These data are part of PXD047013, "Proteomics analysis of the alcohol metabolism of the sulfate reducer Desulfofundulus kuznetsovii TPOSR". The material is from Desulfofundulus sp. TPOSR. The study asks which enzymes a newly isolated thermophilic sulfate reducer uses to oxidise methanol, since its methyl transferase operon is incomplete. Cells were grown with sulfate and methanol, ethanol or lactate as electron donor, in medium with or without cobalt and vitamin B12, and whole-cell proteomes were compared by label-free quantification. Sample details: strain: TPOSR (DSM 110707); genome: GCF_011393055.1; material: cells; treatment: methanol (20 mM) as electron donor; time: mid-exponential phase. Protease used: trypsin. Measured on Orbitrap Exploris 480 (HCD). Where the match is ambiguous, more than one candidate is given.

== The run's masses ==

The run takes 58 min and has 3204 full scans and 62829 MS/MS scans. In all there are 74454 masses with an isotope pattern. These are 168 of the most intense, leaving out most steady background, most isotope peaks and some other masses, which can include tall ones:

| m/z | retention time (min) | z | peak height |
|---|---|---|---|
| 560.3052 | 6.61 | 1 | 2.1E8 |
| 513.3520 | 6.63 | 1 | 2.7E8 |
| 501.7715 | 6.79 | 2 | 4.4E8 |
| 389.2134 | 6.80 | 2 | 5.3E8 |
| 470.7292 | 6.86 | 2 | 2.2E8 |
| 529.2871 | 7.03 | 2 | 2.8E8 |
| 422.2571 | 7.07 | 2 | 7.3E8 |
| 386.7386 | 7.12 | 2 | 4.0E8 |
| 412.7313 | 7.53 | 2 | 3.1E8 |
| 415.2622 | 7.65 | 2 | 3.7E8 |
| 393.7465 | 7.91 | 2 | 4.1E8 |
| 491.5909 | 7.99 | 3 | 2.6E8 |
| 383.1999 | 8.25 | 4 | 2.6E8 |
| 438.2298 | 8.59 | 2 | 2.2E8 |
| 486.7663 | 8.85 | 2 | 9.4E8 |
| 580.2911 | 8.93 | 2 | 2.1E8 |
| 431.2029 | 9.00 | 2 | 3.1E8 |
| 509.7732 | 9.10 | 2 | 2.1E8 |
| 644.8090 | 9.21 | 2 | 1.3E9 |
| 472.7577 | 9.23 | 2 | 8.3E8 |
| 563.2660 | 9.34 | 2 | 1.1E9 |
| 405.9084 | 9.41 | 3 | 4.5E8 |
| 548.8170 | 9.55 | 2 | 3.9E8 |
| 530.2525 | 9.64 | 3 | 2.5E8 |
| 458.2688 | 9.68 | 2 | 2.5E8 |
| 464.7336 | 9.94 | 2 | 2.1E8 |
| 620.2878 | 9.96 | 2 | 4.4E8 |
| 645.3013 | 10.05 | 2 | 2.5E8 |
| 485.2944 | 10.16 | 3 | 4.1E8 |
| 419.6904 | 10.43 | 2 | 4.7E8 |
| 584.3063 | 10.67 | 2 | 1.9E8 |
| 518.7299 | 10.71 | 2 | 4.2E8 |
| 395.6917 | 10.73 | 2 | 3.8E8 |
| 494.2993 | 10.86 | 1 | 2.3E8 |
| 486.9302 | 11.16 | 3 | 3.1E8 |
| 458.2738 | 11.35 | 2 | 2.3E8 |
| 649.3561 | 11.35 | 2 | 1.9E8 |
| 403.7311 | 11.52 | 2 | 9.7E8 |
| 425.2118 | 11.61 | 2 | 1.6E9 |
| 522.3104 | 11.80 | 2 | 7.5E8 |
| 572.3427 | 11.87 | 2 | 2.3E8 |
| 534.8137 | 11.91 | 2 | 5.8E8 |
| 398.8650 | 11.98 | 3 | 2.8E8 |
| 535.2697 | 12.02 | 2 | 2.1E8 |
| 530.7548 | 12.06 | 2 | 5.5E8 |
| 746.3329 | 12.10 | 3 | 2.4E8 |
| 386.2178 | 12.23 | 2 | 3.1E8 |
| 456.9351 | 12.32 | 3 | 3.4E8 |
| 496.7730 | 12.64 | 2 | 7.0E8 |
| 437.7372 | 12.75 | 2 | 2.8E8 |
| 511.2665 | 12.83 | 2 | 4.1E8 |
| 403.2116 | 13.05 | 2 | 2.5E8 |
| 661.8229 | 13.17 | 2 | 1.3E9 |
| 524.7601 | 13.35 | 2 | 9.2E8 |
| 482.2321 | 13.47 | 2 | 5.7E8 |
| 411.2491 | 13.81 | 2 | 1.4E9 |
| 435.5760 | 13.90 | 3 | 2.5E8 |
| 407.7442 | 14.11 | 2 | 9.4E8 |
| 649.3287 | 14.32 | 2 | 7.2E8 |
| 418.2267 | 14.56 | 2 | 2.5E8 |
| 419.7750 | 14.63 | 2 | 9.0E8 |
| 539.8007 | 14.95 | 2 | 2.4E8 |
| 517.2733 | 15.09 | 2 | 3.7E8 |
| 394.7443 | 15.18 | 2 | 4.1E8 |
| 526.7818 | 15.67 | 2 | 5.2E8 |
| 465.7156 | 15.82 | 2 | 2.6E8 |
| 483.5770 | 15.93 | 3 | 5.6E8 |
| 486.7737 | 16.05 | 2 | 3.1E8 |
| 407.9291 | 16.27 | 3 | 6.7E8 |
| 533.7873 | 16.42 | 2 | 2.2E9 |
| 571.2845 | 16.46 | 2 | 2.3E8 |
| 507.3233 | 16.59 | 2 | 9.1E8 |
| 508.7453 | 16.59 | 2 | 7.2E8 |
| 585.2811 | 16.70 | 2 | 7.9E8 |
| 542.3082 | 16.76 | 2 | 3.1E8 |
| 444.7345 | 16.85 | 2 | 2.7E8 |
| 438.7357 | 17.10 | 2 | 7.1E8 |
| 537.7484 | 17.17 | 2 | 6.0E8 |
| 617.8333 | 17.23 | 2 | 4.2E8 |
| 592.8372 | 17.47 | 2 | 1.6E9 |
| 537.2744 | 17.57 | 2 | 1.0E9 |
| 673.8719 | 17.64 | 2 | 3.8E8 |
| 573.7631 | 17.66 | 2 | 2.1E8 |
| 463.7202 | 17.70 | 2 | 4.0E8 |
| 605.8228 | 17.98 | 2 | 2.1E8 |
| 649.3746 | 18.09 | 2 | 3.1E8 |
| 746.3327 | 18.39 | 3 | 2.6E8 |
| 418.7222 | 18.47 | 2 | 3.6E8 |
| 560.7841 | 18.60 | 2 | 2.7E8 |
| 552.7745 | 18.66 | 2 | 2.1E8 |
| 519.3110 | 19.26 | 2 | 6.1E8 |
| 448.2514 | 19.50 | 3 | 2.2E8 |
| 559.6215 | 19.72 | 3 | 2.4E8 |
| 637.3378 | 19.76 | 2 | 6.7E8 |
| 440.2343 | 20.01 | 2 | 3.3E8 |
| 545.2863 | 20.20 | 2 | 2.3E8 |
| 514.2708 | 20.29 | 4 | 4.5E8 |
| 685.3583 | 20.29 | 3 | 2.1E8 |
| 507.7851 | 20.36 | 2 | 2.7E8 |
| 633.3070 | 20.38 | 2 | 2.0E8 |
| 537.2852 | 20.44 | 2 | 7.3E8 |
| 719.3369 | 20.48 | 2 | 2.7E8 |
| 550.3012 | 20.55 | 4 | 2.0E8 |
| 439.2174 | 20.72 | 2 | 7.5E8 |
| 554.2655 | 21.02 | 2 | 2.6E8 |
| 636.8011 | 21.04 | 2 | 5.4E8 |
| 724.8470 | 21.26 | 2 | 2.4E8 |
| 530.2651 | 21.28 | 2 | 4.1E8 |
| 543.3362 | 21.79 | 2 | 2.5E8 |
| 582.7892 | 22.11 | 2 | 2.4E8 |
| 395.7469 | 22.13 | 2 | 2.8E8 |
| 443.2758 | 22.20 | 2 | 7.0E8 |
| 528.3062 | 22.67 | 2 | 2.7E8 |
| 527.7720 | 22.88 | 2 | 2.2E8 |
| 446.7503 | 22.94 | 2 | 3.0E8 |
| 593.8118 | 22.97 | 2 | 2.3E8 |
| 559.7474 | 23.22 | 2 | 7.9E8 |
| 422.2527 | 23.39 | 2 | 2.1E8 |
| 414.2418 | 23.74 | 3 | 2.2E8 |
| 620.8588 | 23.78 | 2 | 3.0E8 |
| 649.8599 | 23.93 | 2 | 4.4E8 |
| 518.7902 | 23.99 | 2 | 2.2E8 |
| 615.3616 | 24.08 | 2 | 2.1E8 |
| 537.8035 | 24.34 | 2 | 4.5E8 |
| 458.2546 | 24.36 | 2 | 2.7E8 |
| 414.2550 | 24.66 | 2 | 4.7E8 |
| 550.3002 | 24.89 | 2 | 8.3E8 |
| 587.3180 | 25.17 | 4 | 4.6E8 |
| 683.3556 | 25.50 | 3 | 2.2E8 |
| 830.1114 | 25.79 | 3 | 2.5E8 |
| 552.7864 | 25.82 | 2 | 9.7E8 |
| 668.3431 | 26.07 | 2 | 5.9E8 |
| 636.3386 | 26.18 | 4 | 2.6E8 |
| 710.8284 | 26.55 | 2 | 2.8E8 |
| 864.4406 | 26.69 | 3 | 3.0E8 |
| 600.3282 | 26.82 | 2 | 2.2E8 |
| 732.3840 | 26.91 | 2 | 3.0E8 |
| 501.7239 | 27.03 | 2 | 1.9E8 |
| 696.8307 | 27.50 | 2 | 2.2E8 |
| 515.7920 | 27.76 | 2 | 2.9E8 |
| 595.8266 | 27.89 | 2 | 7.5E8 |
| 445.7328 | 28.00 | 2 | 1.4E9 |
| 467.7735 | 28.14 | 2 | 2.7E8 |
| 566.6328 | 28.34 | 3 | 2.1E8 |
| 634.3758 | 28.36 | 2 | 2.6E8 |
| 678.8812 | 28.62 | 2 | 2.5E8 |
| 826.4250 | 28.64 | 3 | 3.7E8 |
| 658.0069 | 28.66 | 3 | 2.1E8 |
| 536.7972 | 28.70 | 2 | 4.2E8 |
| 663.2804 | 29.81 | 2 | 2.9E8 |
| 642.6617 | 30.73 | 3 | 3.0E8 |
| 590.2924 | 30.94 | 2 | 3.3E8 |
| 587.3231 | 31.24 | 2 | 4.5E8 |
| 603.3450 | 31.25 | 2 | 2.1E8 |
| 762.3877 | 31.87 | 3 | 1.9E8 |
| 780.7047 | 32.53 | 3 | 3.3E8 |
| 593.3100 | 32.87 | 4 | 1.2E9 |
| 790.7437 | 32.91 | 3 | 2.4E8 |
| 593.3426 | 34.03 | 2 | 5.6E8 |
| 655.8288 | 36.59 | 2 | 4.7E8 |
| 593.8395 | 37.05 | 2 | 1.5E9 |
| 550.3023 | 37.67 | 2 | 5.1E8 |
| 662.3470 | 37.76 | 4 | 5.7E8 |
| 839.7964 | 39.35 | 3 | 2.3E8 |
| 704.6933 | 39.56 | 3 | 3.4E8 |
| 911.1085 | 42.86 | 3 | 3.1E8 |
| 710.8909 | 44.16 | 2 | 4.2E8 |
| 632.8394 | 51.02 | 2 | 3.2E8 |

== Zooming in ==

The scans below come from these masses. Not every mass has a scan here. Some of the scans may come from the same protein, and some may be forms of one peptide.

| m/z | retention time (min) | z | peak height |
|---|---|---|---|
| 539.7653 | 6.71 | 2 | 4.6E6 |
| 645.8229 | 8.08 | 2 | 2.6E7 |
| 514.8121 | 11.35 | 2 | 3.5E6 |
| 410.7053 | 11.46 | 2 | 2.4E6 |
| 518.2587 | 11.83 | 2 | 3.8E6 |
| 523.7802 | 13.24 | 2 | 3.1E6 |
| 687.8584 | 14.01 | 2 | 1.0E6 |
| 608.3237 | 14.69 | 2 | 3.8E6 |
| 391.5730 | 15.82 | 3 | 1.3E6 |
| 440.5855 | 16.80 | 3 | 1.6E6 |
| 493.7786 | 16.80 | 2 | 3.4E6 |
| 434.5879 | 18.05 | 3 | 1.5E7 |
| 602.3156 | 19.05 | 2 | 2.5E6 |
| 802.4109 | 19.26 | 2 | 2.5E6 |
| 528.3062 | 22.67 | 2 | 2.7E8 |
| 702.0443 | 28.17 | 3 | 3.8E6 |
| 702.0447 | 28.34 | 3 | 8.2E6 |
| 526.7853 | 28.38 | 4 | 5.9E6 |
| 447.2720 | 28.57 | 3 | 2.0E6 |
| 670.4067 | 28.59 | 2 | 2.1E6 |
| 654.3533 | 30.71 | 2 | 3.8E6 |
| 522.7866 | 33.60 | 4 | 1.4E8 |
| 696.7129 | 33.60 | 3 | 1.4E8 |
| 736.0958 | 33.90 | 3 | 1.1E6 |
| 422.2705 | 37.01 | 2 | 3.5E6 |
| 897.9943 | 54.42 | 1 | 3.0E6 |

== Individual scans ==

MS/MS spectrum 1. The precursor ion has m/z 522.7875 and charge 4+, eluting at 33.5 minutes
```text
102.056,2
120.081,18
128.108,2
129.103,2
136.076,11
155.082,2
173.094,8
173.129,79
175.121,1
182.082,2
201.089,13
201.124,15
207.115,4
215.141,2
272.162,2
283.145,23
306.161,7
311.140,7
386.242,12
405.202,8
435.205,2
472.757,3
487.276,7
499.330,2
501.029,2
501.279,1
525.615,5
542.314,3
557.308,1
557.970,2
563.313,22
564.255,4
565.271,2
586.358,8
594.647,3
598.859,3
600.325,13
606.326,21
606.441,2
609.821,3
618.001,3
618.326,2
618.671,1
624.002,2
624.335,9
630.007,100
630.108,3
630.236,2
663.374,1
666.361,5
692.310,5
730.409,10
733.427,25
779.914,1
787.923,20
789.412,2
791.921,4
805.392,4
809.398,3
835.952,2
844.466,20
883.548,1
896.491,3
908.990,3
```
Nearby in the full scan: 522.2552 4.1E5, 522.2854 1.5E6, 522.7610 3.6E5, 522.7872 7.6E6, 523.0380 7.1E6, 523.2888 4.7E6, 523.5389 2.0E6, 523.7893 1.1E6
Sequence: SLAELDKLREKLQEEMR (confident, 99%)
Marked peaks: y1 at 175.121 | y2 at 306.161 | y3 at 435.205 | y5 at 692.310 | y6 at 805.392 | y9^2+ at 609.821 | y10^2+ at 666.361 | y11^2+ at 730.409 | y11^3+ at 487.276 | y12^2+ at 787.923 | y12^3+ at 525.615 | y13^2+ at 844.466 | y13^3+ at 563.313 | y14^2+ at 908.990 | y14^3+ at 606.326 | y15^3+ at 630.007 | y15^4+ at 472.757 | y16^4+ at 501.029 | b2 at 201.124 | b3 at 272.162 | y13-NH3^2+ at 835.952 | a2 at 173.129 | int(AE-CO) at 173.094 | int(AE) at 201.089 | E immonium at 102.056 | y16^4+ iso1 at 501.279

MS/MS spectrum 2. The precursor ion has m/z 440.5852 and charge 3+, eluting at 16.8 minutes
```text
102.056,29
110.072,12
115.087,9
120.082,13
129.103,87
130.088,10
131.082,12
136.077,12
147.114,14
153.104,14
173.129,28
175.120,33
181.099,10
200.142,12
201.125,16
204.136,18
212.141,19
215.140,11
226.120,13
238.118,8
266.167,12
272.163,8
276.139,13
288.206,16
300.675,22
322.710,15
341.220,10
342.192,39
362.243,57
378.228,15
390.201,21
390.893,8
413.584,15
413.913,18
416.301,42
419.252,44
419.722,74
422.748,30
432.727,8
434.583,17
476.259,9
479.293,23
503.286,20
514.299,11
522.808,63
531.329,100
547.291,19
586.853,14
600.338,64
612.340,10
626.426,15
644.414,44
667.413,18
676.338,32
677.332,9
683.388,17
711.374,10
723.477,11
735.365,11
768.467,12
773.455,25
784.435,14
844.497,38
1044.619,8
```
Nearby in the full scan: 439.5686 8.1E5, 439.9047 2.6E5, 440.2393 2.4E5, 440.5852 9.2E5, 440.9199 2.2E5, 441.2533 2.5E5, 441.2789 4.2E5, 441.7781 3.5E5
Sequence: M[+15.9949]KSLAELDKLR (confident, 99%)
Marked peaks: y1 at 175.120 | y2 at 288.206 | y3 at 416.301 | y4 at 531.329 | y4^2+ at 266.167 | y5 at 644.414 | y5^2+ at 322.710 | y6 at 773.455 | y7 at 844.497 | y7^2+ at 422.748 | y8^2+ at 479.293 | y9 at 1044.619 | y9^2+ at 522.808 | y10^2+ at 586.853 | b2 at 276.139 | b4 at 476.259 | b5 at 547.291 | b6 at 676.338 | y3-NH3^2+ at 200.142 | y4-NH3 at 514.299 | y6-H2O^2+ at 378.228 | b2-CH4SO at 212.141 | b6-CH4SO at 612.340 | p-CH4SO^3+ at 419.252 | p-H2O^3+ at 434.583 | int(SL-CO) at 173.129 | int(SL) at 201.125 | int(SLA) at 272.163 | E immonium at 102.056

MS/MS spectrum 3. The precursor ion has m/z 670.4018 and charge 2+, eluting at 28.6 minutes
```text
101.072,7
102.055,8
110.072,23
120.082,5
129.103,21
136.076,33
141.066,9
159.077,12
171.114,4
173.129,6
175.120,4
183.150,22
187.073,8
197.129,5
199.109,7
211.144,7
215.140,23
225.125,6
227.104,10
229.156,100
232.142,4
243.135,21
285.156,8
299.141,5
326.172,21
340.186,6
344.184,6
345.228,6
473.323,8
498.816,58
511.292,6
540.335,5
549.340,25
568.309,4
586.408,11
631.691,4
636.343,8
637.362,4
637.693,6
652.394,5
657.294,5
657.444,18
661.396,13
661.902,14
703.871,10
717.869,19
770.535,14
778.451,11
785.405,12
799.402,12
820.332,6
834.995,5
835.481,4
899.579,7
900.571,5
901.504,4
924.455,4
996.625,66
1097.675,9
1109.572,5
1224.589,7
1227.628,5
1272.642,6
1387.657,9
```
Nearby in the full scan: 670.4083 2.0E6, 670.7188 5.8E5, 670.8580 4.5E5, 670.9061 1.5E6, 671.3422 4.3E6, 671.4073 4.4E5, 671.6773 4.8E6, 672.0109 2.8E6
Sequence: ELTPELALKLGR (confident, 99%)
Marked peaks: y1 at 175.120 | y2 at 232.142 | y3 at 345.228 | y4 at 473.323 | y5 at 586.408 | y6 at 657.444 | y7 at 770.535 | y8 at 899.579 | y9 at 996.625 | y9^2+ at 498.816 | y10 at 1097.675 | y10^2+ at 549.340 | b2 at 243.135 | b3 at 344.184 | y10-H2O^2+ at 540.335 | b2-H2O at 225.125 | b3-H2O at 326.172 | a1 at 102.055 | a2 at 215.140 | p-H2O^2+ at 661.396 | int(LG) at 171.114 | int(TP) at 199.109 | int(PE) at 227.104 | p-H2O^2+ iso1 at 661.902

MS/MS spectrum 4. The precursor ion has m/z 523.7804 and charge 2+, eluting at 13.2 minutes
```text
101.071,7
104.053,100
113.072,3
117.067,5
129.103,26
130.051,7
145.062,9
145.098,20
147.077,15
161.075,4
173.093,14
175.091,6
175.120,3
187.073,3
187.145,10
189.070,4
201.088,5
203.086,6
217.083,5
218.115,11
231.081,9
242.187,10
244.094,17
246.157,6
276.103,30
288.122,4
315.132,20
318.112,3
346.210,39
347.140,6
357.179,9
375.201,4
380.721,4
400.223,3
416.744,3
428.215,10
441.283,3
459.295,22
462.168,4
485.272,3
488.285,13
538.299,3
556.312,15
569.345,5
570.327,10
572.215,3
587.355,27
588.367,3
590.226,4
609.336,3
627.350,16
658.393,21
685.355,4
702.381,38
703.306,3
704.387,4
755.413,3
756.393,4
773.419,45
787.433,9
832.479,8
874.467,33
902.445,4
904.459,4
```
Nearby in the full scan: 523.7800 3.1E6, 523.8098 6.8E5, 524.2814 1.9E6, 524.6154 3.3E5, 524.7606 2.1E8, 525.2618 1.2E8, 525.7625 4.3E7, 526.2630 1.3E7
Sequence: TASEAVIEAR (confident, 99%)
Marked peaks: y1 at 175.120 | y2 at 246.157 | y3 at 375.201 | y4 at 488.285 | y5 at 587.355 | y6 at 658.393 | y7 at 787.433 | y8 at 874.467 | b2 at 173.093 | y5-H2O at 569.345 | y5-NH3 at 570.327 | a2 at 145.098 | int(ASE) at 288.122

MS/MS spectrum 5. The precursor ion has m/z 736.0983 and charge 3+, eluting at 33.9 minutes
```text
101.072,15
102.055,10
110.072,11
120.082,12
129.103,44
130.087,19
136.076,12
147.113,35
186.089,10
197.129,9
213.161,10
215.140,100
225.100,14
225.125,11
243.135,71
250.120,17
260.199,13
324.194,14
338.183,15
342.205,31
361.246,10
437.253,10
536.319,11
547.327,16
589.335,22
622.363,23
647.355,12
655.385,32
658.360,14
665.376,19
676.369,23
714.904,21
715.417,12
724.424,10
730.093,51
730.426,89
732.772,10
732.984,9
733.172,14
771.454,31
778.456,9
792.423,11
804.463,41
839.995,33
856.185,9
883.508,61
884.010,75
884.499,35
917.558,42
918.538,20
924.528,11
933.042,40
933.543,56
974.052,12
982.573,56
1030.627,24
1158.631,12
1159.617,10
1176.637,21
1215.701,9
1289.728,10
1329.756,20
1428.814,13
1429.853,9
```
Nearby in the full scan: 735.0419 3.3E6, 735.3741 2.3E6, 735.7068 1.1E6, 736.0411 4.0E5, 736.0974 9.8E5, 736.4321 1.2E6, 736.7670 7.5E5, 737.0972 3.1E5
Sequence: EIVVSHLVNGQIIKEWTIK (confident, 99%)
Marked peaks: y1 at 147.113 | y2 at 260.199 | y3 at 361.246 | y4 at 547.327 | y5 at 676.369 | y6 at 804.463 | y7 at 917.558 | y8 at 1030.627 | y10 at 1215.701 | y11 at 1329.756 | y11^2+ at 665.376 | y12 at 1428.814 | y12^2+ at 714.904 | y13^2+ at 771.454 | y14^2+ at 839.995 | y15^2+ at 883.508 | y16^2+ at 933.042 | y16^3+ at 622.363 | y17^2+ at 982.573 | y17^3+ at 655.385 | b2 at 243.135 | b3 at 342.205 | b7 at 778.456 | b11 at 1176.637 | b12 at 1289.728 | b17^2+ at 974.052 | y1-H2O at 129.103 | y1-NH3 at 130.087 | y5-H2O at 658.360 | y16-NH3^2+ at 924.528 | b2-H2O at 225.125 | b3-H2O at 324.194 | b6-H2O at 647.355 | b11-H2O at 1158.631 | b11-NH3 at 1159.617 | a1 at 102.055 | a2 at 215.140 | p-H2O^3+ at 730.093 | p-NH3^3+ at 730.426 | int(GQ) at 186.089 | int(IV) at 213.161 | int(SH) at 225.100 | int(SHL) at 338.183 | int(VSHL) at 437.253 | Q immonium at 101.072 | H immonium at 110.072 | y15^2+ iso1 at 884.010 | y16^2+ iso1 at 933.543

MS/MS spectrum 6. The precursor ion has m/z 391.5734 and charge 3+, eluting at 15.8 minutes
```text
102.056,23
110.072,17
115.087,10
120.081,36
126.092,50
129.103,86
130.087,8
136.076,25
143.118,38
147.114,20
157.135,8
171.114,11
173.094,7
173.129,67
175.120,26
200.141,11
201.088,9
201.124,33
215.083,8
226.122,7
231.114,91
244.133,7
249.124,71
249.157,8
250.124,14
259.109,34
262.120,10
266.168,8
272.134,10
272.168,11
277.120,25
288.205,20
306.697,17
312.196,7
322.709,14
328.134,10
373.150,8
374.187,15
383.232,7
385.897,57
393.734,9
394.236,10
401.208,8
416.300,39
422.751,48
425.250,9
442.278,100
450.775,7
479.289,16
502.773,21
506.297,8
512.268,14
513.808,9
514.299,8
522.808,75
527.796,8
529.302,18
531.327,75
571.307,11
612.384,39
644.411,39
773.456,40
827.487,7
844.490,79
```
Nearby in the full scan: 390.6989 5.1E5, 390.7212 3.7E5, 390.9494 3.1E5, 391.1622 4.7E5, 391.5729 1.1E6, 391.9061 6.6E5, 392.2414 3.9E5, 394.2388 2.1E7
Against scan 2, this peptide measures about 147.04 Da lighter. Shared peaks include scan 2's y4^2+, y5, y5^2+, y6, y7, y7^2+, y8^2+ and y9^2+. Moved by the same mass: scan 2's b6 to 529.302 (b5 here).
Sequence: KSLAELDKLR (confident, 99%)
Marked peaks: y1 at 175.120 | y2 at 288.205 | y3 at 416.300 | y4 at 531.327 | y4^2+ at 266.168 | y5 at 644.411 | y5^2+ at 322.709 | y6 at 773.456 | y7 at 844.490 | y7^2+ at 422.751 | y8^2+ at 479.289 | y9^2+ at 522.808 | b5 at 529.302 | y3-NH3^2+ at 200.141 | y4-NH3 at 514.299 | y9-H2O^2+ at 513.808 | b3-NH3 at 312.196 | b4-NH3 at 383.232 | p-NH3^3+ at 385.897 | int(SLAE) at 401.208 | E immonium at 102.056

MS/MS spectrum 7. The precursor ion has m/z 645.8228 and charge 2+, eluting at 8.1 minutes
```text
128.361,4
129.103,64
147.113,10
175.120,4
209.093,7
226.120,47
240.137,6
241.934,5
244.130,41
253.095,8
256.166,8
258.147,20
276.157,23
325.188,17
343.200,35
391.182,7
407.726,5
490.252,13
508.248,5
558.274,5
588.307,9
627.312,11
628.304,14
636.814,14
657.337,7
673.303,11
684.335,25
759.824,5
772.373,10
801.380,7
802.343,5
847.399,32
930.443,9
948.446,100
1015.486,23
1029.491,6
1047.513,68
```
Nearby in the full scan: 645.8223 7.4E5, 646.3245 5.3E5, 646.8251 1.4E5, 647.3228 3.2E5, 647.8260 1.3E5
Sequence: DKVTYGHVN[+0.9840]EK (confident, 99%)
Marked peaks: y1 at 147.113 | y2 at 276.157 | y3 at 391.182 | y4 at 490.252 | y5 at 627.312 | y6 at 684.335 | y7 at 847.399 | y8 at 948.446 | y9 at 1047.513 | y10^2+ at 588.307 | b2 at 244.130 | b3 at 343.200 | b9 at 1015.486 | b9^2+ at 508.248 | y1-H2O at 129.103 | y2-H2O at 258.147 | y8-H2O at 930.443 | b2-H2O at 226.120 | b3-H2O at 325.188 | p-H2O^2+ at 636.814

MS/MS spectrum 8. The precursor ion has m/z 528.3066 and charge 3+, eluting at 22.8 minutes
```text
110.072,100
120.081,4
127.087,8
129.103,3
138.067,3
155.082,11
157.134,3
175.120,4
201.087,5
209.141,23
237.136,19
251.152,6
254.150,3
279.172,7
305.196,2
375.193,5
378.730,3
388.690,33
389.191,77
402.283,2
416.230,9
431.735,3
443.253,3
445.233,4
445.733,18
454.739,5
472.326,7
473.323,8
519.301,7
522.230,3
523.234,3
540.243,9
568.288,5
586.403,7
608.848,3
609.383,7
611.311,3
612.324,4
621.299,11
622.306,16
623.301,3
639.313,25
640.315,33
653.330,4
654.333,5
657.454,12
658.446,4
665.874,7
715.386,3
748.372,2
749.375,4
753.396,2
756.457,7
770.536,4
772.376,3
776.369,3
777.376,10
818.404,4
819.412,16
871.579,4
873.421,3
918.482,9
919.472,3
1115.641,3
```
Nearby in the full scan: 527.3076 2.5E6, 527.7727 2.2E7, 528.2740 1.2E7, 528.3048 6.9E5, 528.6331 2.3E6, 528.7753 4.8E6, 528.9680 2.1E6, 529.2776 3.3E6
Sequence: GPVNTNETIALAVKR (fairly confident, 90%)
Marked peaks: y1 at 175.120 | y3 at 402.283 | y4 at 473.323 | y5 at 586.403 | y7 at 770.536 | y8 at 871.579 | b2 at 155.082 | b3 at 254.150 | a2 at 127.087

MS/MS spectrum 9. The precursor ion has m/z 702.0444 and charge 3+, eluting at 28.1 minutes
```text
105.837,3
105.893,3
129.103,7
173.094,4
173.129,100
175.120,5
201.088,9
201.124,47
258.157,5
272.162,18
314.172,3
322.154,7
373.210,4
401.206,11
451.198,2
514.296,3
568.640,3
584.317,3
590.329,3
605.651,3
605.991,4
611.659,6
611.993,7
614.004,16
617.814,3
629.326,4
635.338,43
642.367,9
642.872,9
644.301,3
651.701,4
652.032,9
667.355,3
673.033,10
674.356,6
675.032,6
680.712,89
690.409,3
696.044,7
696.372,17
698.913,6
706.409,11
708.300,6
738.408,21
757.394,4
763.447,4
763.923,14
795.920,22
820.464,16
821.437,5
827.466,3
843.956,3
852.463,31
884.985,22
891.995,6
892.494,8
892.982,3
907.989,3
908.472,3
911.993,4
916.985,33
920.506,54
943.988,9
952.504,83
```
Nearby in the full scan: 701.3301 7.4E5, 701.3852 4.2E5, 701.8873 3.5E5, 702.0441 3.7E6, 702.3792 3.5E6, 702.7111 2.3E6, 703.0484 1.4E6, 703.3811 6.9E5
Against scan 1, the neutral mass is about 15.99 Da heavier. Recurring here: scan 1's b2, b3 and y1. Shifted by that mass, divided by the ion's charge: scan 1's y2 to 322.154, y3 to 451.198, y5 to 708.300, y9^2+ to 617.814, y10^2+ to 674.356.
Sequence: SLAELDKLREKLQEEM[+15.9949]R (confident, 99%)
Marked peaks: y1 at 175.120 | y2 at 322.154 | y3 at 451.198 | y5 at 708.300 | y9^2+ at 617.814 | y10^2+ at 674.356 | y11^2+ at 738.408 | y12^2+ at 795.920 | y13^2+ at 852.463 | y14^2+ at 916.985 | y14^3+ at 611.659 | y15^2+ at 952.504 | y15^3+ at 635.338 | y16^3+ at 673.033 | b2 at 201.124 | b3 at 272.162 | b4 at 401.206 | b5 at 514.296 | b11^2+ at 642.367 | b12^2+ at 698.913 | b14^2+ at 827.466 | b15^2+ at 891.995 | y2-CH4SO at 258.157 | y5-CH4SO at 644.301 | y11-CH4SO^2+ at 706.409 | y12-CH4SO^2+ at 763.923 | y13-CH4SO^2+ at 820.464 | y13-NH3^2+ at 843.956 | y14-CH4SO^2+ at 884.985 | y14-H2O^2+ at 907.989 | y14-NH3^2+ at 908.472 | y15-CH4SO^2+ at 920.506 | y15-NH3^2+ at 943.988 | b12-NH3^2+ at 690.409 | a2 at 173.129 | a4 at 373.210 | p-CH4SO^3+ at 680.712 | p-H2O^3+ at 696.044 | p-NH3^3+ at 696.372 | int(AE-CO) at 173.094 | int(AE) at 201.088 | int(LAE) at 314.172 | y14^3+ iso1 at 611.993 | b11^2+ iso1 at 642.872 | b15^2+ iso1 at 892.494

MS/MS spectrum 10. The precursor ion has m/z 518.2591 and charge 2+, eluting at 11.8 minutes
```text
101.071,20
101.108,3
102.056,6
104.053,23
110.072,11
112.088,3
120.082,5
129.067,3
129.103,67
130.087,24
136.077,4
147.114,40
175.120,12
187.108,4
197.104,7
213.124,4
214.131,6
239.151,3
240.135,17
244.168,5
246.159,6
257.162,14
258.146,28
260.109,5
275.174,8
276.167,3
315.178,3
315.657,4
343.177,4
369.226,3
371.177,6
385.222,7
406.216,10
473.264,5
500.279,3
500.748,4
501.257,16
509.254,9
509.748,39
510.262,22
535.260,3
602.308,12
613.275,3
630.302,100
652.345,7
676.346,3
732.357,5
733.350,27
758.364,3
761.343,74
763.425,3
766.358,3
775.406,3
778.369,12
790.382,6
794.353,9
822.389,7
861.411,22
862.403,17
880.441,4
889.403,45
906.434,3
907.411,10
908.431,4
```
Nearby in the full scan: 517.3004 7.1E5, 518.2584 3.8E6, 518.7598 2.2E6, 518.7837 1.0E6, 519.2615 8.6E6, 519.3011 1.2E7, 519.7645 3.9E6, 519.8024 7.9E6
Sequence: GRTWEMQK (confident, 99%)
Marked peaks: y1 at 147.114 | y2 at 275.174 | y3 at 406.216 | y4 at 535.260 | y6 at 822.389 | b2 at 214.131 | b3 at 315.178 | b4 at 501.257 | b5 at 630.302 | b5^2+ at 315.657 | b6 at 761.343 | b7 at 889.403 | y1-H2O at 129.103 | y1-NH3 at 130.087 | y2-H2O at 257.162 | y2-NH3 at 258.146 | b2-NH3 at 197.104 | b5-NH3 at 613.275 | a4 at 473.264 | a5 at 602.308 | a6 at 733.350 | a7 at 861.411 | p-H2O^2+ at 509.254 | p-NH3^2+ at 509.748 | int(MQ) at 260.109 | Q immonium at 101.071 | K immonium at 101.108 | E immonium at 102.056 | M immonium at 104.053 | R-NH3 immonium at 112.088

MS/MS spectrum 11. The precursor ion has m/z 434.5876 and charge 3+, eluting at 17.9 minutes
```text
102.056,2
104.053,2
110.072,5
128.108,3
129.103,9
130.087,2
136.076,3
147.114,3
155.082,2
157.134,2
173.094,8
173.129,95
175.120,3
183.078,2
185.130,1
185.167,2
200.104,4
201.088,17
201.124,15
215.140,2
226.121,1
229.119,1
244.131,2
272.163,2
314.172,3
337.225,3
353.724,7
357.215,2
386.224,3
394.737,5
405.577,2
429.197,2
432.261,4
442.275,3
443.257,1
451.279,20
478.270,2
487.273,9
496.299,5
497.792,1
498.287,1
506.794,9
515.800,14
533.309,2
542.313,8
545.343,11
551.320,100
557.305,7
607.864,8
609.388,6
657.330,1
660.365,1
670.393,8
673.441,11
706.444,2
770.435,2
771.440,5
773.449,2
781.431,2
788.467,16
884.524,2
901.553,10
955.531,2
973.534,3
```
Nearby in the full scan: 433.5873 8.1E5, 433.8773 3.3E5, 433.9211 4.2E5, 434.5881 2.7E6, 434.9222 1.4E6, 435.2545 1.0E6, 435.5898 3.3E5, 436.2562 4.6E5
Relative to scan 1, the neutral mass is about 786.38 Da lighter. The peaks in common include that scan's b2 and b3. Shifted by that mass, divided by the ion's charge: that scan's y11^2+ to 337.225 (y5^2+ here), y12^2+ to 394.737 (y6^2+ here), y13^2+ to 451.279 (y7^2+ here), y14^2+ to 515.800 (y8^2+ here).
Sequence: SLAELDKLREK (confident, 99%)
Marked peaks: y1 at 147.114 | y3 at 432.261 | y4 at 545.343 | y5 at 673.441 | y5^2+ at 337.225 | y6 at 788.467 | y6^2+ at 394.737 | y7 at 901.553 | y7^2+ at 451.279 | y8^2+ at 515.800 | y9^2+ at 551.320 | y10^2+ at 607.864 | y10^3+ at 405.577 | b2 at 201.124 | b3 at 272.163 | y1-H2O at 129.103 | y1-NH3 at 130.087 | y6-NH3 at 771.440 | y6-NH3^2+ at 386.224 | y7-NH3 at 884.524 | y7-H2O^2+ at 442.275 | y8-H2O^2+ at 506.794 | y9-H2O^2+ at 542.313 | a2 at 173.129 | int(LA-CO) at 157.134 | int(AE-CO) at 173.094 | int(AE-H2O) at 183.078 | int(LA) at 185.130 | int(AE) at 201.088 | int(LD) at 229.119 | int(DK) at 244.131 | int(LAE) at 314.172 | int(LDK) at 357.215 | E immonium at 102.056

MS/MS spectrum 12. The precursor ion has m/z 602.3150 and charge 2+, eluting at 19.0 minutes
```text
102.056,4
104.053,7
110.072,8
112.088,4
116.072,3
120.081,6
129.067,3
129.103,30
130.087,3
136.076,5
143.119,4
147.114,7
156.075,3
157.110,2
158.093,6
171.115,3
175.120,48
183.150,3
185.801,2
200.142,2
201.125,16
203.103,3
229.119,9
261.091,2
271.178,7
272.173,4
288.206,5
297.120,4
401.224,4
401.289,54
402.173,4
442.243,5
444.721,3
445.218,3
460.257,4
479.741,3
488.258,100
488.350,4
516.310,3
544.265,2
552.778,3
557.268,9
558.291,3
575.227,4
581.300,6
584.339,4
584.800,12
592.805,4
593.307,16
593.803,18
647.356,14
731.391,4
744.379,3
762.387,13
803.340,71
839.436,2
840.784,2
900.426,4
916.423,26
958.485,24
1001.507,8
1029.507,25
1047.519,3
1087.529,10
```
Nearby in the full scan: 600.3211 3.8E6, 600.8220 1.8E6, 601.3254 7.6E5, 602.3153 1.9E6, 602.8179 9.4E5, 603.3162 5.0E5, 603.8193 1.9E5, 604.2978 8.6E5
Sequence: VEGRDMDLLR (confident, 99%)
Marked peaks: y1 at 175.120 | y2 at 288.206 | y3 at 401.289 | y5 at 647.356 | y6 at 762.387 | y8^2+ at 488.258 | y9^2+ at 552.778 | b2 at 229.119 | b4 at 442.243 | b5 at 557.268 | b7 at 803.340 | b7^2+ at 402.173 | b8 at 916.423 | b9 at 1029.507 | y1-H2O at 157.110 | y1-NH3 at 158.093 | y2-NH3 at 271.178 | y6-H2O at 744.379 | y8-NH3 at 958.485 | y8-NH3^2+ at 479.741 | y9-NH3 at 1087.529 | y9-NH3^2+ at 544.265 | a2 at 201.125 | a9 at 1001.507 | p-H2O^2+ at 593.307 | p-NH3^2+ at 593.803 | E immonium at 102.056 | M immonium at 104.053 | R-NH3 immonium at 112.088

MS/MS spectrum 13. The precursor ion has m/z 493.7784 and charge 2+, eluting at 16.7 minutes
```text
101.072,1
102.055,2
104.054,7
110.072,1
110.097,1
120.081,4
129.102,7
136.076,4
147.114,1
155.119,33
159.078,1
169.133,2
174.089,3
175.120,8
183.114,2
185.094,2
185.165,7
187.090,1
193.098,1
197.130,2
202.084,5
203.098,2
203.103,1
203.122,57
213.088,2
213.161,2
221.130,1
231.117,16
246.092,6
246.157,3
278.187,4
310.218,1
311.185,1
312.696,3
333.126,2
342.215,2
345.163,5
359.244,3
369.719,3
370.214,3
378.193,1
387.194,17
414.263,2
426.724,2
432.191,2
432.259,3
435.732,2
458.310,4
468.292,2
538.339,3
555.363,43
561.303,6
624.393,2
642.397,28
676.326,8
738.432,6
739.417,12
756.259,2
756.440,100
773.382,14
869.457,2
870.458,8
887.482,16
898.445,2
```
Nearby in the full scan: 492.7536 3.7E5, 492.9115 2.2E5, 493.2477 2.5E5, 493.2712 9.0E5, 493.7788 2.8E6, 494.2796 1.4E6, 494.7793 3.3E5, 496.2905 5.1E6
Sequence: VMNSPVLAR (confident, 99%)
Marked peaks: y1 at 175.120 | y2 at 246.157 | y3 at 359.244 | y4 at 458.310 | y5 at 555.363 | y5^2+ at 278.187 | y6 at 642.397 | y7 at 756.440 | y8 at 887.482 | b2 at 231.117 | b3 at 345.163 | b4 at 432.191 | y3-NH3 at 342.215 | y5-NH3 at 538.339 | y6-H2O^2+ at 312.696 | y7-H2O at 738.432 | y7-NH3 at 739.417 | y7-H2O^2+ at 369.719 | y7-NH3^2+ at 370.214 | y8-NH3 at 870.458 | y8-NH3^2+ at 435.732 | a2 at 203.122 | int(PV-CO) at 169.133 | int(NS-CO) at 174.089 | int(SP) at 185.094 | int(VL-CO) at 185.165 | int(PV) at 197.130 | int(NS) at 202.084 | int(VL) at 213.161 | int(MN) at 246.092 | int(MNS) at 333.126 | M immonium at 104.054

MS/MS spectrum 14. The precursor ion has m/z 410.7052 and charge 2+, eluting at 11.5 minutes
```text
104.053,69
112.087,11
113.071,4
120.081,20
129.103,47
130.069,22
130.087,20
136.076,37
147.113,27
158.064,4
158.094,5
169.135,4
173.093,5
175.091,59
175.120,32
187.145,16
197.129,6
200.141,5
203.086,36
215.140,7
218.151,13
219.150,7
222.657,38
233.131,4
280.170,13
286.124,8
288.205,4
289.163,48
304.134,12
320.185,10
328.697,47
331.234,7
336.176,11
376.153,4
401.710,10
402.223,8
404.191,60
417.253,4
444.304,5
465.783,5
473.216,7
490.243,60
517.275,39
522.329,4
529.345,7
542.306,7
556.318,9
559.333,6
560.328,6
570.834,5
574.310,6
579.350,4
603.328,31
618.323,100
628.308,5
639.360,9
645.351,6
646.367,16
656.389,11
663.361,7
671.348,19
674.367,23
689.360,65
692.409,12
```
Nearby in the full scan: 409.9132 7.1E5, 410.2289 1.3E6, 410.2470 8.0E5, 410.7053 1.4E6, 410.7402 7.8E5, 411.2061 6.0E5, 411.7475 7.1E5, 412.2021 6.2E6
Sequence: MATLDGGR (confident, 99%)
Marked peaks: y1 at 175.120 | y3 at 289.163 | y4 at 404.191 | y5 at 517.275 | y6 at 618.323 | y7 at 689.360 | b2 at 203.086 | b3 at 304.134 | y1-NH3 at 158.094 | y7-H2O at 671.348 | y7-H2O^2+ at 336.176 | b3-H2O at 286.124 | a2 at 175.091 | int(AT) at 173.093 | int(TL-CO) at 187.145 | int(TL-H2O) at 197.129 | int(TL) at 215.140 | M immonium at 104.053 | R-NH3 immonium at 112.087

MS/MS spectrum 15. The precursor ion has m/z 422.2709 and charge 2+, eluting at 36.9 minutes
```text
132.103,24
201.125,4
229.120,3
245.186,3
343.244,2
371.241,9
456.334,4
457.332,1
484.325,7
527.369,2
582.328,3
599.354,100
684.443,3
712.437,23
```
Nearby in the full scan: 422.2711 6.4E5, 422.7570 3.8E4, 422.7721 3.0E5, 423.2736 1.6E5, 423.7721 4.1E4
Sequence: RTIIDLL (fairly confident, 95%)
Marked peaks: y1 at 132.103 | y2 at 245.186 | b3 at 371.241 | b4 at 484.325 | b5 at 599.354 | b6 at 712.437 | b5-NH3 at 582.328 | a3 at 343.244 | a6 at 684.443 | int(ID-CO) at 201.125 | int(ID) at 229.120

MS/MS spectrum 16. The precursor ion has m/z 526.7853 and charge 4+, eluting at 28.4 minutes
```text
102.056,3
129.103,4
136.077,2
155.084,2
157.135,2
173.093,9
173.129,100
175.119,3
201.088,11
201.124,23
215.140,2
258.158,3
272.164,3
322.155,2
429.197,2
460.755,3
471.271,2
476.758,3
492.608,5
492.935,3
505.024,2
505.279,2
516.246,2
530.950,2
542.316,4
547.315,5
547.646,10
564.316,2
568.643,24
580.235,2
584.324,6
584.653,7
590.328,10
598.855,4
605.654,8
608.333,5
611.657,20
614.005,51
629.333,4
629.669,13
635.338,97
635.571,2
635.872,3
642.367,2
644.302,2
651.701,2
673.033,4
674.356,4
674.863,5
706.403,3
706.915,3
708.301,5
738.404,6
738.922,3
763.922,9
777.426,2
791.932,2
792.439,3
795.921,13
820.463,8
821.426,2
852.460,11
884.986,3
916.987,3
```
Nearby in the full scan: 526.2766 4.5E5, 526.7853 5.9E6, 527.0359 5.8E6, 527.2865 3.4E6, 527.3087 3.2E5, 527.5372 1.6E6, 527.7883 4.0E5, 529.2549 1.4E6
Same neutral mass as scan 9, at another charge and at about the same time. Recurring here: that scan's y10^2+, y11^2+, y12^2+, y13^2+, y14^2+, y14^3+, y15^3+ and y16^3+.
Sequence: SLAELDKLREKLQEEM[+15.9949]R (confident, 99%)
Marked peaks: y1 at 175.119 | y2 at 322.155 | y4 at 580.235 | y5 at 708.301 | y10^2+ at 674.356 | y11^2+ at 738.404 | y11^3+ at 492.608 | y12^2+ at 795.921 | y12^3+ at 530.950 | y13^2+ at 852.460 | y13^3+ at 568.643 | y14^2+ at 916.987 | y14^3+ at 611.657 | y15^3+ at 635.338 | y15^4+ at 476.758 | y16^3+ at 673.033 | y16^4+ at 505.024 | b2 at 201.124 | b3 at 272.164 | b11^2+ at 642.367 | y2-CH4SO at 258.158 | y4-CH4SO at 516.246 | y5-CH4SO at 644.302 | y11-CH4SO^2+ at 706.403 | y12-CH4SO^2+ at 763.922 | y13-CH4SO^2+ at 820.463 | y14-CH4SO^2+ at 884.986 | a2 at 173.129 | int(AE-CO) at 173.093 | int(AE) at 201.088 | int(AELD) at 429.197 | E immonium at 102.056 | y16^4+ iso1 at 505.279 | y10^2+ iso1 at 674.863

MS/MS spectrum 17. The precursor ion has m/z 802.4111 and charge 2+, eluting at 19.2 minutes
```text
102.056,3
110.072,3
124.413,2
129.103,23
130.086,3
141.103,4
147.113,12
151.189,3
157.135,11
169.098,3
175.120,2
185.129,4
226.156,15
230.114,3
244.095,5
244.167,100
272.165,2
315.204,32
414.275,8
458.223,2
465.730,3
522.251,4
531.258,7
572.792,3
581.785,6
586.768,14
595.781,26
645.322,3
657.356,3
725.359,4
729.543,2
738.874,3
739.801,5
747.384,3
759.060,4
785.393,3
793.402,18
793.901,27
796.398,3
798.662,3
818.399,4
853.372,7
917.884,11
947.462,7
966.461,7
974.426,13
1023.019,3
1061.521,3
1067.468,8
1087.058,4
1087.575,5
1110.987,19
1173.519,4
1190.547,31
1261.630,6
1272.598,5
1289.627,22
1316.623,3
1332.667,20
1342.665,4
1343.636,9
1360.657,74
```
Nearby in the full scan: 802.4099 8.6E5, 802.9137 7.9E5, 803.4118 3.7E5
Sequence: QTVRDFAENEVAPK (confident, 99%)
Marked peaks: y1 at 147.113 | y2 at 244.167 | y3 at 315.204 | y4 at 414.275 | y6 at 657.356 | b2 at 230.114 | b6 at 747.384 | b8 at 947.462 | b9 at 1061.521 | b9^2+ at 531.258 | b10 at 1190.547 | b10^2+ at 595.781 | b11 at 1289.627 | b11^2+ at 645.322 | b12 at 1360.657 | y1-H2O at 129.103 | y1-NH3 at 130.086 | y2-H2O at 226.156 | b8-NH3^2+ at 465.730 | b9-H2O^2+ at 522.251 | b10-NH3 at 1173.519 | b10-H2O^2+ at 586.768 | b11-NH3 at 1272.598 | b12-H2O at 1342.665 | b12-NH3 at 1343.636 | a11 at 1261.630 | a12 at 1332.667 | p-H2O^2+ at 793.402 | p-NH3^2+ at 793.901 | int(AP-CO) at 141.103 | int(AP) at 169.098 | int(EN) at 244.095 | E immonium at 102.056

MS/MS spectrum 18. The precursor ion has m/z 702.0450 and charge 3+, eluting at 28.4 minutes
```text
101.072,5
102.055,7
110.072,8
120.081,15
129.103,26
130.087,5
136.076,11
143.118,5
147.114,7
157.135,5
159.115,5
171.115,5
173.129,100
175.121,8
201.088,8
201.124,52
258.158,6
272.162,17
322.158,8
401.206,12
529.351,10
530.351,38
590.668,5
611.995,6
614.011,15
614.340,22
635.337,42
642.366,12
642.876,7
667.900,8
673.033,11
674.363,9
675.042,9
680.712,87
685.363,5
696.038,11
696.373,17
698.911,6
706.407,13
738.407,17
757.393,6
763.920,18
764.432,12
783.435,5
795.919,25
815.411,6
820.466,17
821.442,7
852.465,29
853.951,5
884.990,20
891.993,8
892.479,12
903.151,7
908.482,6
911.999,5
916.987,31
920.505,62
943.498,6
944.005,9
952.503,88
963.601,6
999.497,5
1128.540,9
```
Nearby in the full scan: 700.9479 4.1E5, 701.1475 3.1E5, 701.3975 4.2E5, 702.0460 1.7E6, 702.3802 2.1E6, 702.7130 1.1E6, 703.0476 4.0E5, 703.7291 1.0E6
Same neutral mass as scan 16, at another charge and at about the same time. Recurring here: that scan's y2, y10^2+, y11^2+, y12^2+, y13^2+, y14^2+, y15^3+ and y16^3+.
Sequence: SLAELDKLREKLQEEM[+15.9949]R (confident, 99%)
Marked peaks: y1 at 175.121 | y2 at 322.158 | y10^2+ at 674.363 | y11^2+ at 738.407 | y12^2+ at 795.919 | y13^2+ at 852.465 | y14^2+ at 916.987 | y15^2+ at 952.503 | y15^3+ at 635.337 | y16^3+ at 673.033 | b2 at 201.124 | b3 at 272.162 | b4 at 401.206 | b11^2+ at 642.366 | b12^2+ at 698.911 | b15^2+ at 891.993 | y2-CH4SO at 258.158 | y6-CH4SO at 757.393 | y11-CH4SO^2+ at 706.407 | y12-CH4SO^2+ at 763.920 | y13-CH4SO^2+ at 820.466 | y14-CH4SO^2+ at 884.990 | y14-NH3^2+ at 908.482 | y15-CH4SO^2+ at 920.505 | y15-H2O^2+ at 943.498 | y15-NH3^2+ at 944.005 | a2 at 173.129 | p-CH4SO^3+ at 680.712 | p-H2O^3+ at 696.038 | p-NH3^3+ at 696.373 | int(AE) at 201.088 | Q immonium at 101.072 | E immonium at 102.055

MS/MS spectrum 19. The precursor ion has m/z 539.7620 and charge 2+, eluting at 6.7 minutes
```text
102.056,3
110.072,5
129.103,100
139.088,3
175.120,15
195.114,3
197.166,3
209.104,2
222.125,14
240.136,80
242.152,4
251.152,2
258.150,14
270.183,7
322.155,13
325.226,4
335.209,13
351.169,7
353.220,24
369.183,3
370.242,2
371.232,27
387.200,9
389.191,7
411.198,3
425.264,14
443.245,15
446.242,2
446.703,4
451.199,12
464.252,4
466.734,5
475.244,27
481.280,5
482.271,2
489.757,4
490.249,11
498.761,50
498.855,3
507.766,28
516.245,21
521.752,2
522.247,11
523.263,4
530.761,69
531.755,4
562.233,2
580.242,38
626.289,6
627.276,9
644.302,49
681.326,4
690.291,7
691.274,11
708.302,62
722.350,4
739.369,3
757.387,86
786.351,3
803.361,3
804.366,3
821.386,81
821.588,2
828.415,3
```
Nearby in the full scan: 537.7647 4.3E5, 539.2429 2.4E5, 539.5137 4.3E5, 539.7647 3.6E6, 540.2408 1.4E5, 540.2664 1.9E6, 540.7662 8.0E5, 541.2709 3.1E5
Relative to scan 9, the neutral mass is about 1025.60 Da lighter. Recurring here: scan 9's y1, y2, y3 and y5.
Sequence: EKLQEEM[+15.9949]R (fairly confident, 90%)
Marked peaks: y1 at 175.120 | y2 at 322.155 | y3 at 451.199 | y4 at 580.242 | y5 at 708.302 | y6 at 821.386 | y6^2+ at 411.198 | y7^2+ at 475.244 | b2 at 258.150 | b3 at 371.232 | y3-CH4SO at 387.200 | y4-CH4SO at 516.245 | y4-H2O at 562.233 | y5-CH4SO at 644.302 | y5-H2O at 690.291 | y5-NH3 at 691.274 | y6-CH4SO at 757.387 | y6-NH3 at 804.366 | y7-CH4SO^2+ at 443.245 | y7-NH3^2+ at 466.734 | b2-H2O at 240.136 | b3-H2O at 353.220 | b4-H2O at 481.280 | b6-H2O at 739.369 | a1 at 102.056 | p-CH4SO^2+ at 507.766 | p-H2O^2+ at 530.761 | int(LQ) at 242.152

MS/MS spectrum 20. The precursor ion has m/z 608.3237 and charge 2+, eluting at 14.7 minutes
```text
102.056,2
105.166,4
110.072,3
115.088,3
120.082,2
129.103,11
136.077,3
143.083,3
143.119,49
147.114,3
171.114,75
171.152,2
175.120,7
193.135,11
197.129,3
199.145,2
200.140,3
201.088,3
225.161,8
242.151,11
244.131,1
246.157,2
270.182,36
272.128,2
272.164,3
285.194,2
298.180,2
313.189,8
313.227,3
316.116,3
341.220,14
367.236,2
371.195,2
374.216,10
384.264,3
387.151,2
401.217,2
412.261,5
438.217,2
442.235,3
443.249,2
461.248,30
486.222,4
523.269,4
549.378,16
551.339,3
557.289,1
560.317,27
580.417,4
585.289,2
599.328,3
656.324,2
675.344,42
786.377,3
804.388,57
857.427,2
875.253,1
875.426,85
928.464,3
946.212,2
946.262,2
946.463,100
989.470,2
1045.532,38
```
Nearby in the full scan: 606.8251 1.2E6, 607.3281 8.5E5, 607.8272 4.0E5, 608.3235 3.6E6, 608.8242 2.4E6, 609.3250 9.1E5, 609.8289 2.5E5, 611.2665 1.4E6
Sequence: AVVAAEDVSGAAR (confident, 99%)
Marked peaks: y1 at 175.120 | y2 at 246.157 | y4 at 374.216 | y5 at 461.248 | y6 at 560.317 | y7 at 675.344 | y8 at 804.388 | y9 at 875.426 | y9^2+ at 438.217 | y10 at 946.463 | y11 at 1045.532 | y11^2+ at 523.269 | b2 at 171.114 | b3 at 270.182 | b4 at 341.220 | b5 at 412.261 | b7 at 656.324 | y8-H2O at 786.377 | a2 at 143.119 | a4 at 313.227 | a5 at 384.264 | int(AA-CO) at 115.088 | int(AA) at 143.083 | int(VV-CO) at 171.152 | int(VV) at 199.145 | int(AE) at 201.088 | int(VAA) at 242.151 | int(VSG) at 244.131 | int(AED) at 316.116 | int(VAAE) at 371.195 | int(AAED) at 387.151 | E immonium at 102.056

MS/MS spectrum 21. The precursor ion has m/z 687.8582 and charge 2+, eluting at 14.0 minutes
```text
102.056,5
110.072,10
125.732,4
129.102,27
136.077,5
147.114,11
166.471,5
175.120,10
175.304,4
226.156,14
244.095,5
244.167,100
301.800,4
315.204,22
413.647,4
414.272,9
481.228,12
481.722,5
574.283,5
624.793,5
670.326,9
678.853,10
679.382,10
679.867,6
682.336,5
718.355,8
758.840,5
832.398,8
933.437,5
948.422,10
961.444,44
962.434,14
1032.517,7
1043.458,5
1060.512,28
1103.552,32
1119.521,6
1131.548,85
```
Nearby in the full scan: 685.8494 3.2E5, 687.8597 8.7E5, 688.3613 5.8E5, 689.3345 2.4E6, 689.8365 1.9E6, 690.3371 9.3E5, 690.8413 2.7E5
Compared with scan 17, this peptide measures about 229.11 Da lighter. Shared peaks include that scan's y1, y2, y3 and y4. Moved by the same mass, divided by the ion's charge: that scan's b8 to 718.355 (b6 here), b9 to 832.398 (b7 here), b10 to 961.444 (b8 here), b10^2+ to 481.228 (b8^2+ here), b11 to 1060.512 (b9 here).
Sequence: VRDFAENEVAPK (confident, 99%)
Marked peaks: y1 at 147.114 | y2 at 244.167 | y3 at 315.204 | y4 at 414.272 | b6 at 718.355 | b7 at 832.398 | b8 at 961.444 | b8^2+ at 481.228 | b9 at 1060.512 | b10 at 1131.548 | y1-H2O at 129.102 | y2-H2O at 226.156 | a9 at 1032.517 | a10 at 1103.552 | p-H2O^2+ at 678.853 | int(EN) at 244.095 | E immonium at 102.056

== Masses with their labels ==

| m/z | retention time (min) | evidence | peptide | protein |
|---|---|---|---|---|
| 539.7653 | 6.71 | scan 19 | EKLQEEM[+15.9949]R | NAD(P)-dependent iron-only hydrogenase iron-sulfur protein (A0A1M6EMS8) |
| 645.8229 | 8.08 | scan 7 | DKVTYGHVN[+0.9840]EK | NAD(P)-dependent iron-only hydrogenase iron-sulfur protein (A0A1M6EMS8) |
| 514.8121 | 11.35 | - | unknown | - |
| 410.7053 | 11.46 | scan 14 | MATLDGGR | Acyl-CoA dehydrogenase (A0A1M6LLM1) |
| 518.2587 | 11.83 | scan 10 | GRTWEMQK | Molybdopterin oxidoreductase Fe4S4 domain-containing protein (A0A1M6LVR9) |
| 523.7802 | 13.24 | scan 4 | TASEAVIEAR | Molybdopterin oxidoreductase Fe4S4 domain-containing protein (A0A1M6LVR9) |
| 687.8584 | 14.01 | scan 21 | VRDFAENEVAPK | Acyl-CoA dehydrogenase (A0A1M6LLM1) |
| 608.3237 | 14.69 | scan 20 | AVVAAEDVSGAAR | thiE |
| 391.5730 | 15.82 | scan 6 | KSLAELDKLR | NAD(P)-dependent iron-only hydrogenase iron-sulfur protein (A0A1M6EMS8) |
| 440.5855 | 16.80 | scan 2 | M[+15.9949]KSLAELDKLR | NAD(P)-dependent iron-only hydrogenase iron-sulfur protein (A0A1M6EMS8) |
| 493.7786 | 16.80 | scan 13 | VMNSPVLAR | glmM |
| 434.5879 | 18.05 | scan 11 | SLAELDKLREK | NAD(P)-dependent iron-only hydrogenase iron-sulfur protein (A0A1M6EMS8) |
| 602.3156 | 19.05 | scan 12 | VEGRDMDLLR | glmM |
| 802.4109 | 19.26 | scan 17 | QTVRDFAENEVAPK | Acyl-CoA dehydrogenase (A0A1M6LLM1) |
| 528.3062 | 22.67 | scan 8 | GPVNTNETIALAVKR | Pyruvate kinase C-terminal domain-containing protein (A0A1M6EZQ3) |
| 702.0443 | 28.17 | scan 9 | SLAELDKLREKLQEEM[+15.9949]R | NAD(P)-dependent iron-only hydrogenase iron-sulfur protein (A0A1M6EMS8) |
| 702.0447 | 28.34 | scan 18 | SLAELDKLREKLQEEM[+15.9949]R | NAD(P)-dependent iron-only hydrogenase iron-sulfur protein (A0A1M6EMS8) |
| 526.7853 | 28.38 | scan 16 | SLAELDKLREKLQEEM[+15.9949]R | NAD(P)-dependent iron-only hydrogenase iron-sulfur protein (A0A1M6EMS8) |
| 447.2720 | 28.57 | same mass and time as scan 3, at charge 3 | ELTPELALKLGR | glmM |
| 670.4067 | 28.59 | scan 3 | ELTPELALKLGR | glmM |
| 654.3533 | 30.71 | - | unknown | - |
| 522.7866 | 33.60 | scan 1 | SLAELDKLREKLQEEMR | NAD(P)-dependent iron-only hydrogenase iron-sulfur protein (A0A1M6EMS8) |
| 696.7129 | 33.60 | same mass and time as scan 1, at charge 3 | SLAELDKLREKLQEEMR | NAD(P)-dependent iron-only hydrogenase iron-sulfur protein (A0A1M6EMS8) |
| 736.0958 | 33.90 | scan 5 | EIVVSHLVNGQIIKEWTIK | NAD(P)-dependent iron-only hydrogenase iron-sulfur protein (A0A1M6EMS8) |
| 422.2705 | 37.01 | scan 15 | RTIIDLL | Molybdopterin oxidoreductase Fe4S4 domain-containing protein (A0A1M6LVR9) |
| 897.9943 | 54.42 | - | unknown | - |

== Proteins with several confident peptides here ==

- Scans 1, 2, 5, 6, 7, 9, 11, 16, 18 and 19: 7 peptides of NAD(P)-dependent iron-only hydrogenase iron-sulfur protein (SAMN02745219_01252, A0A1M6EMS8, Desulfofundulus thermosubterraneus). These scans cover residues 1-19, 86-96 and 100-118 of its 118 residues.
- Scans 3, 12 and 13: 3 peptides of Phosphoglucosamine mutase (glmM, A0A1M6E4G1, Desulfofundulus thermosubterraneus). These scans cover residues 25-36, 391-399 and 429-438 of its 453 residues.
- Scans 4, 10 and 15: 3 peptides of Molybdopterin oxidoreductase Fe4S4 domain-containing protein (SAMN02745219_03253, A0A1M6LVR9, Desulfofundulus thermosubterraneus). These scans cover residues 76-92 and 215-222 of its 311 residues.
- Scans 14, 17 and 21: 3 peptides of Acyl-CoA dehydrogenase (SAMN02745219_03186, A0A1M6LLM1, Desulfofundulus thermosubterraneus). These scans cover residues 14-27 and 238-245 of its 381 residues.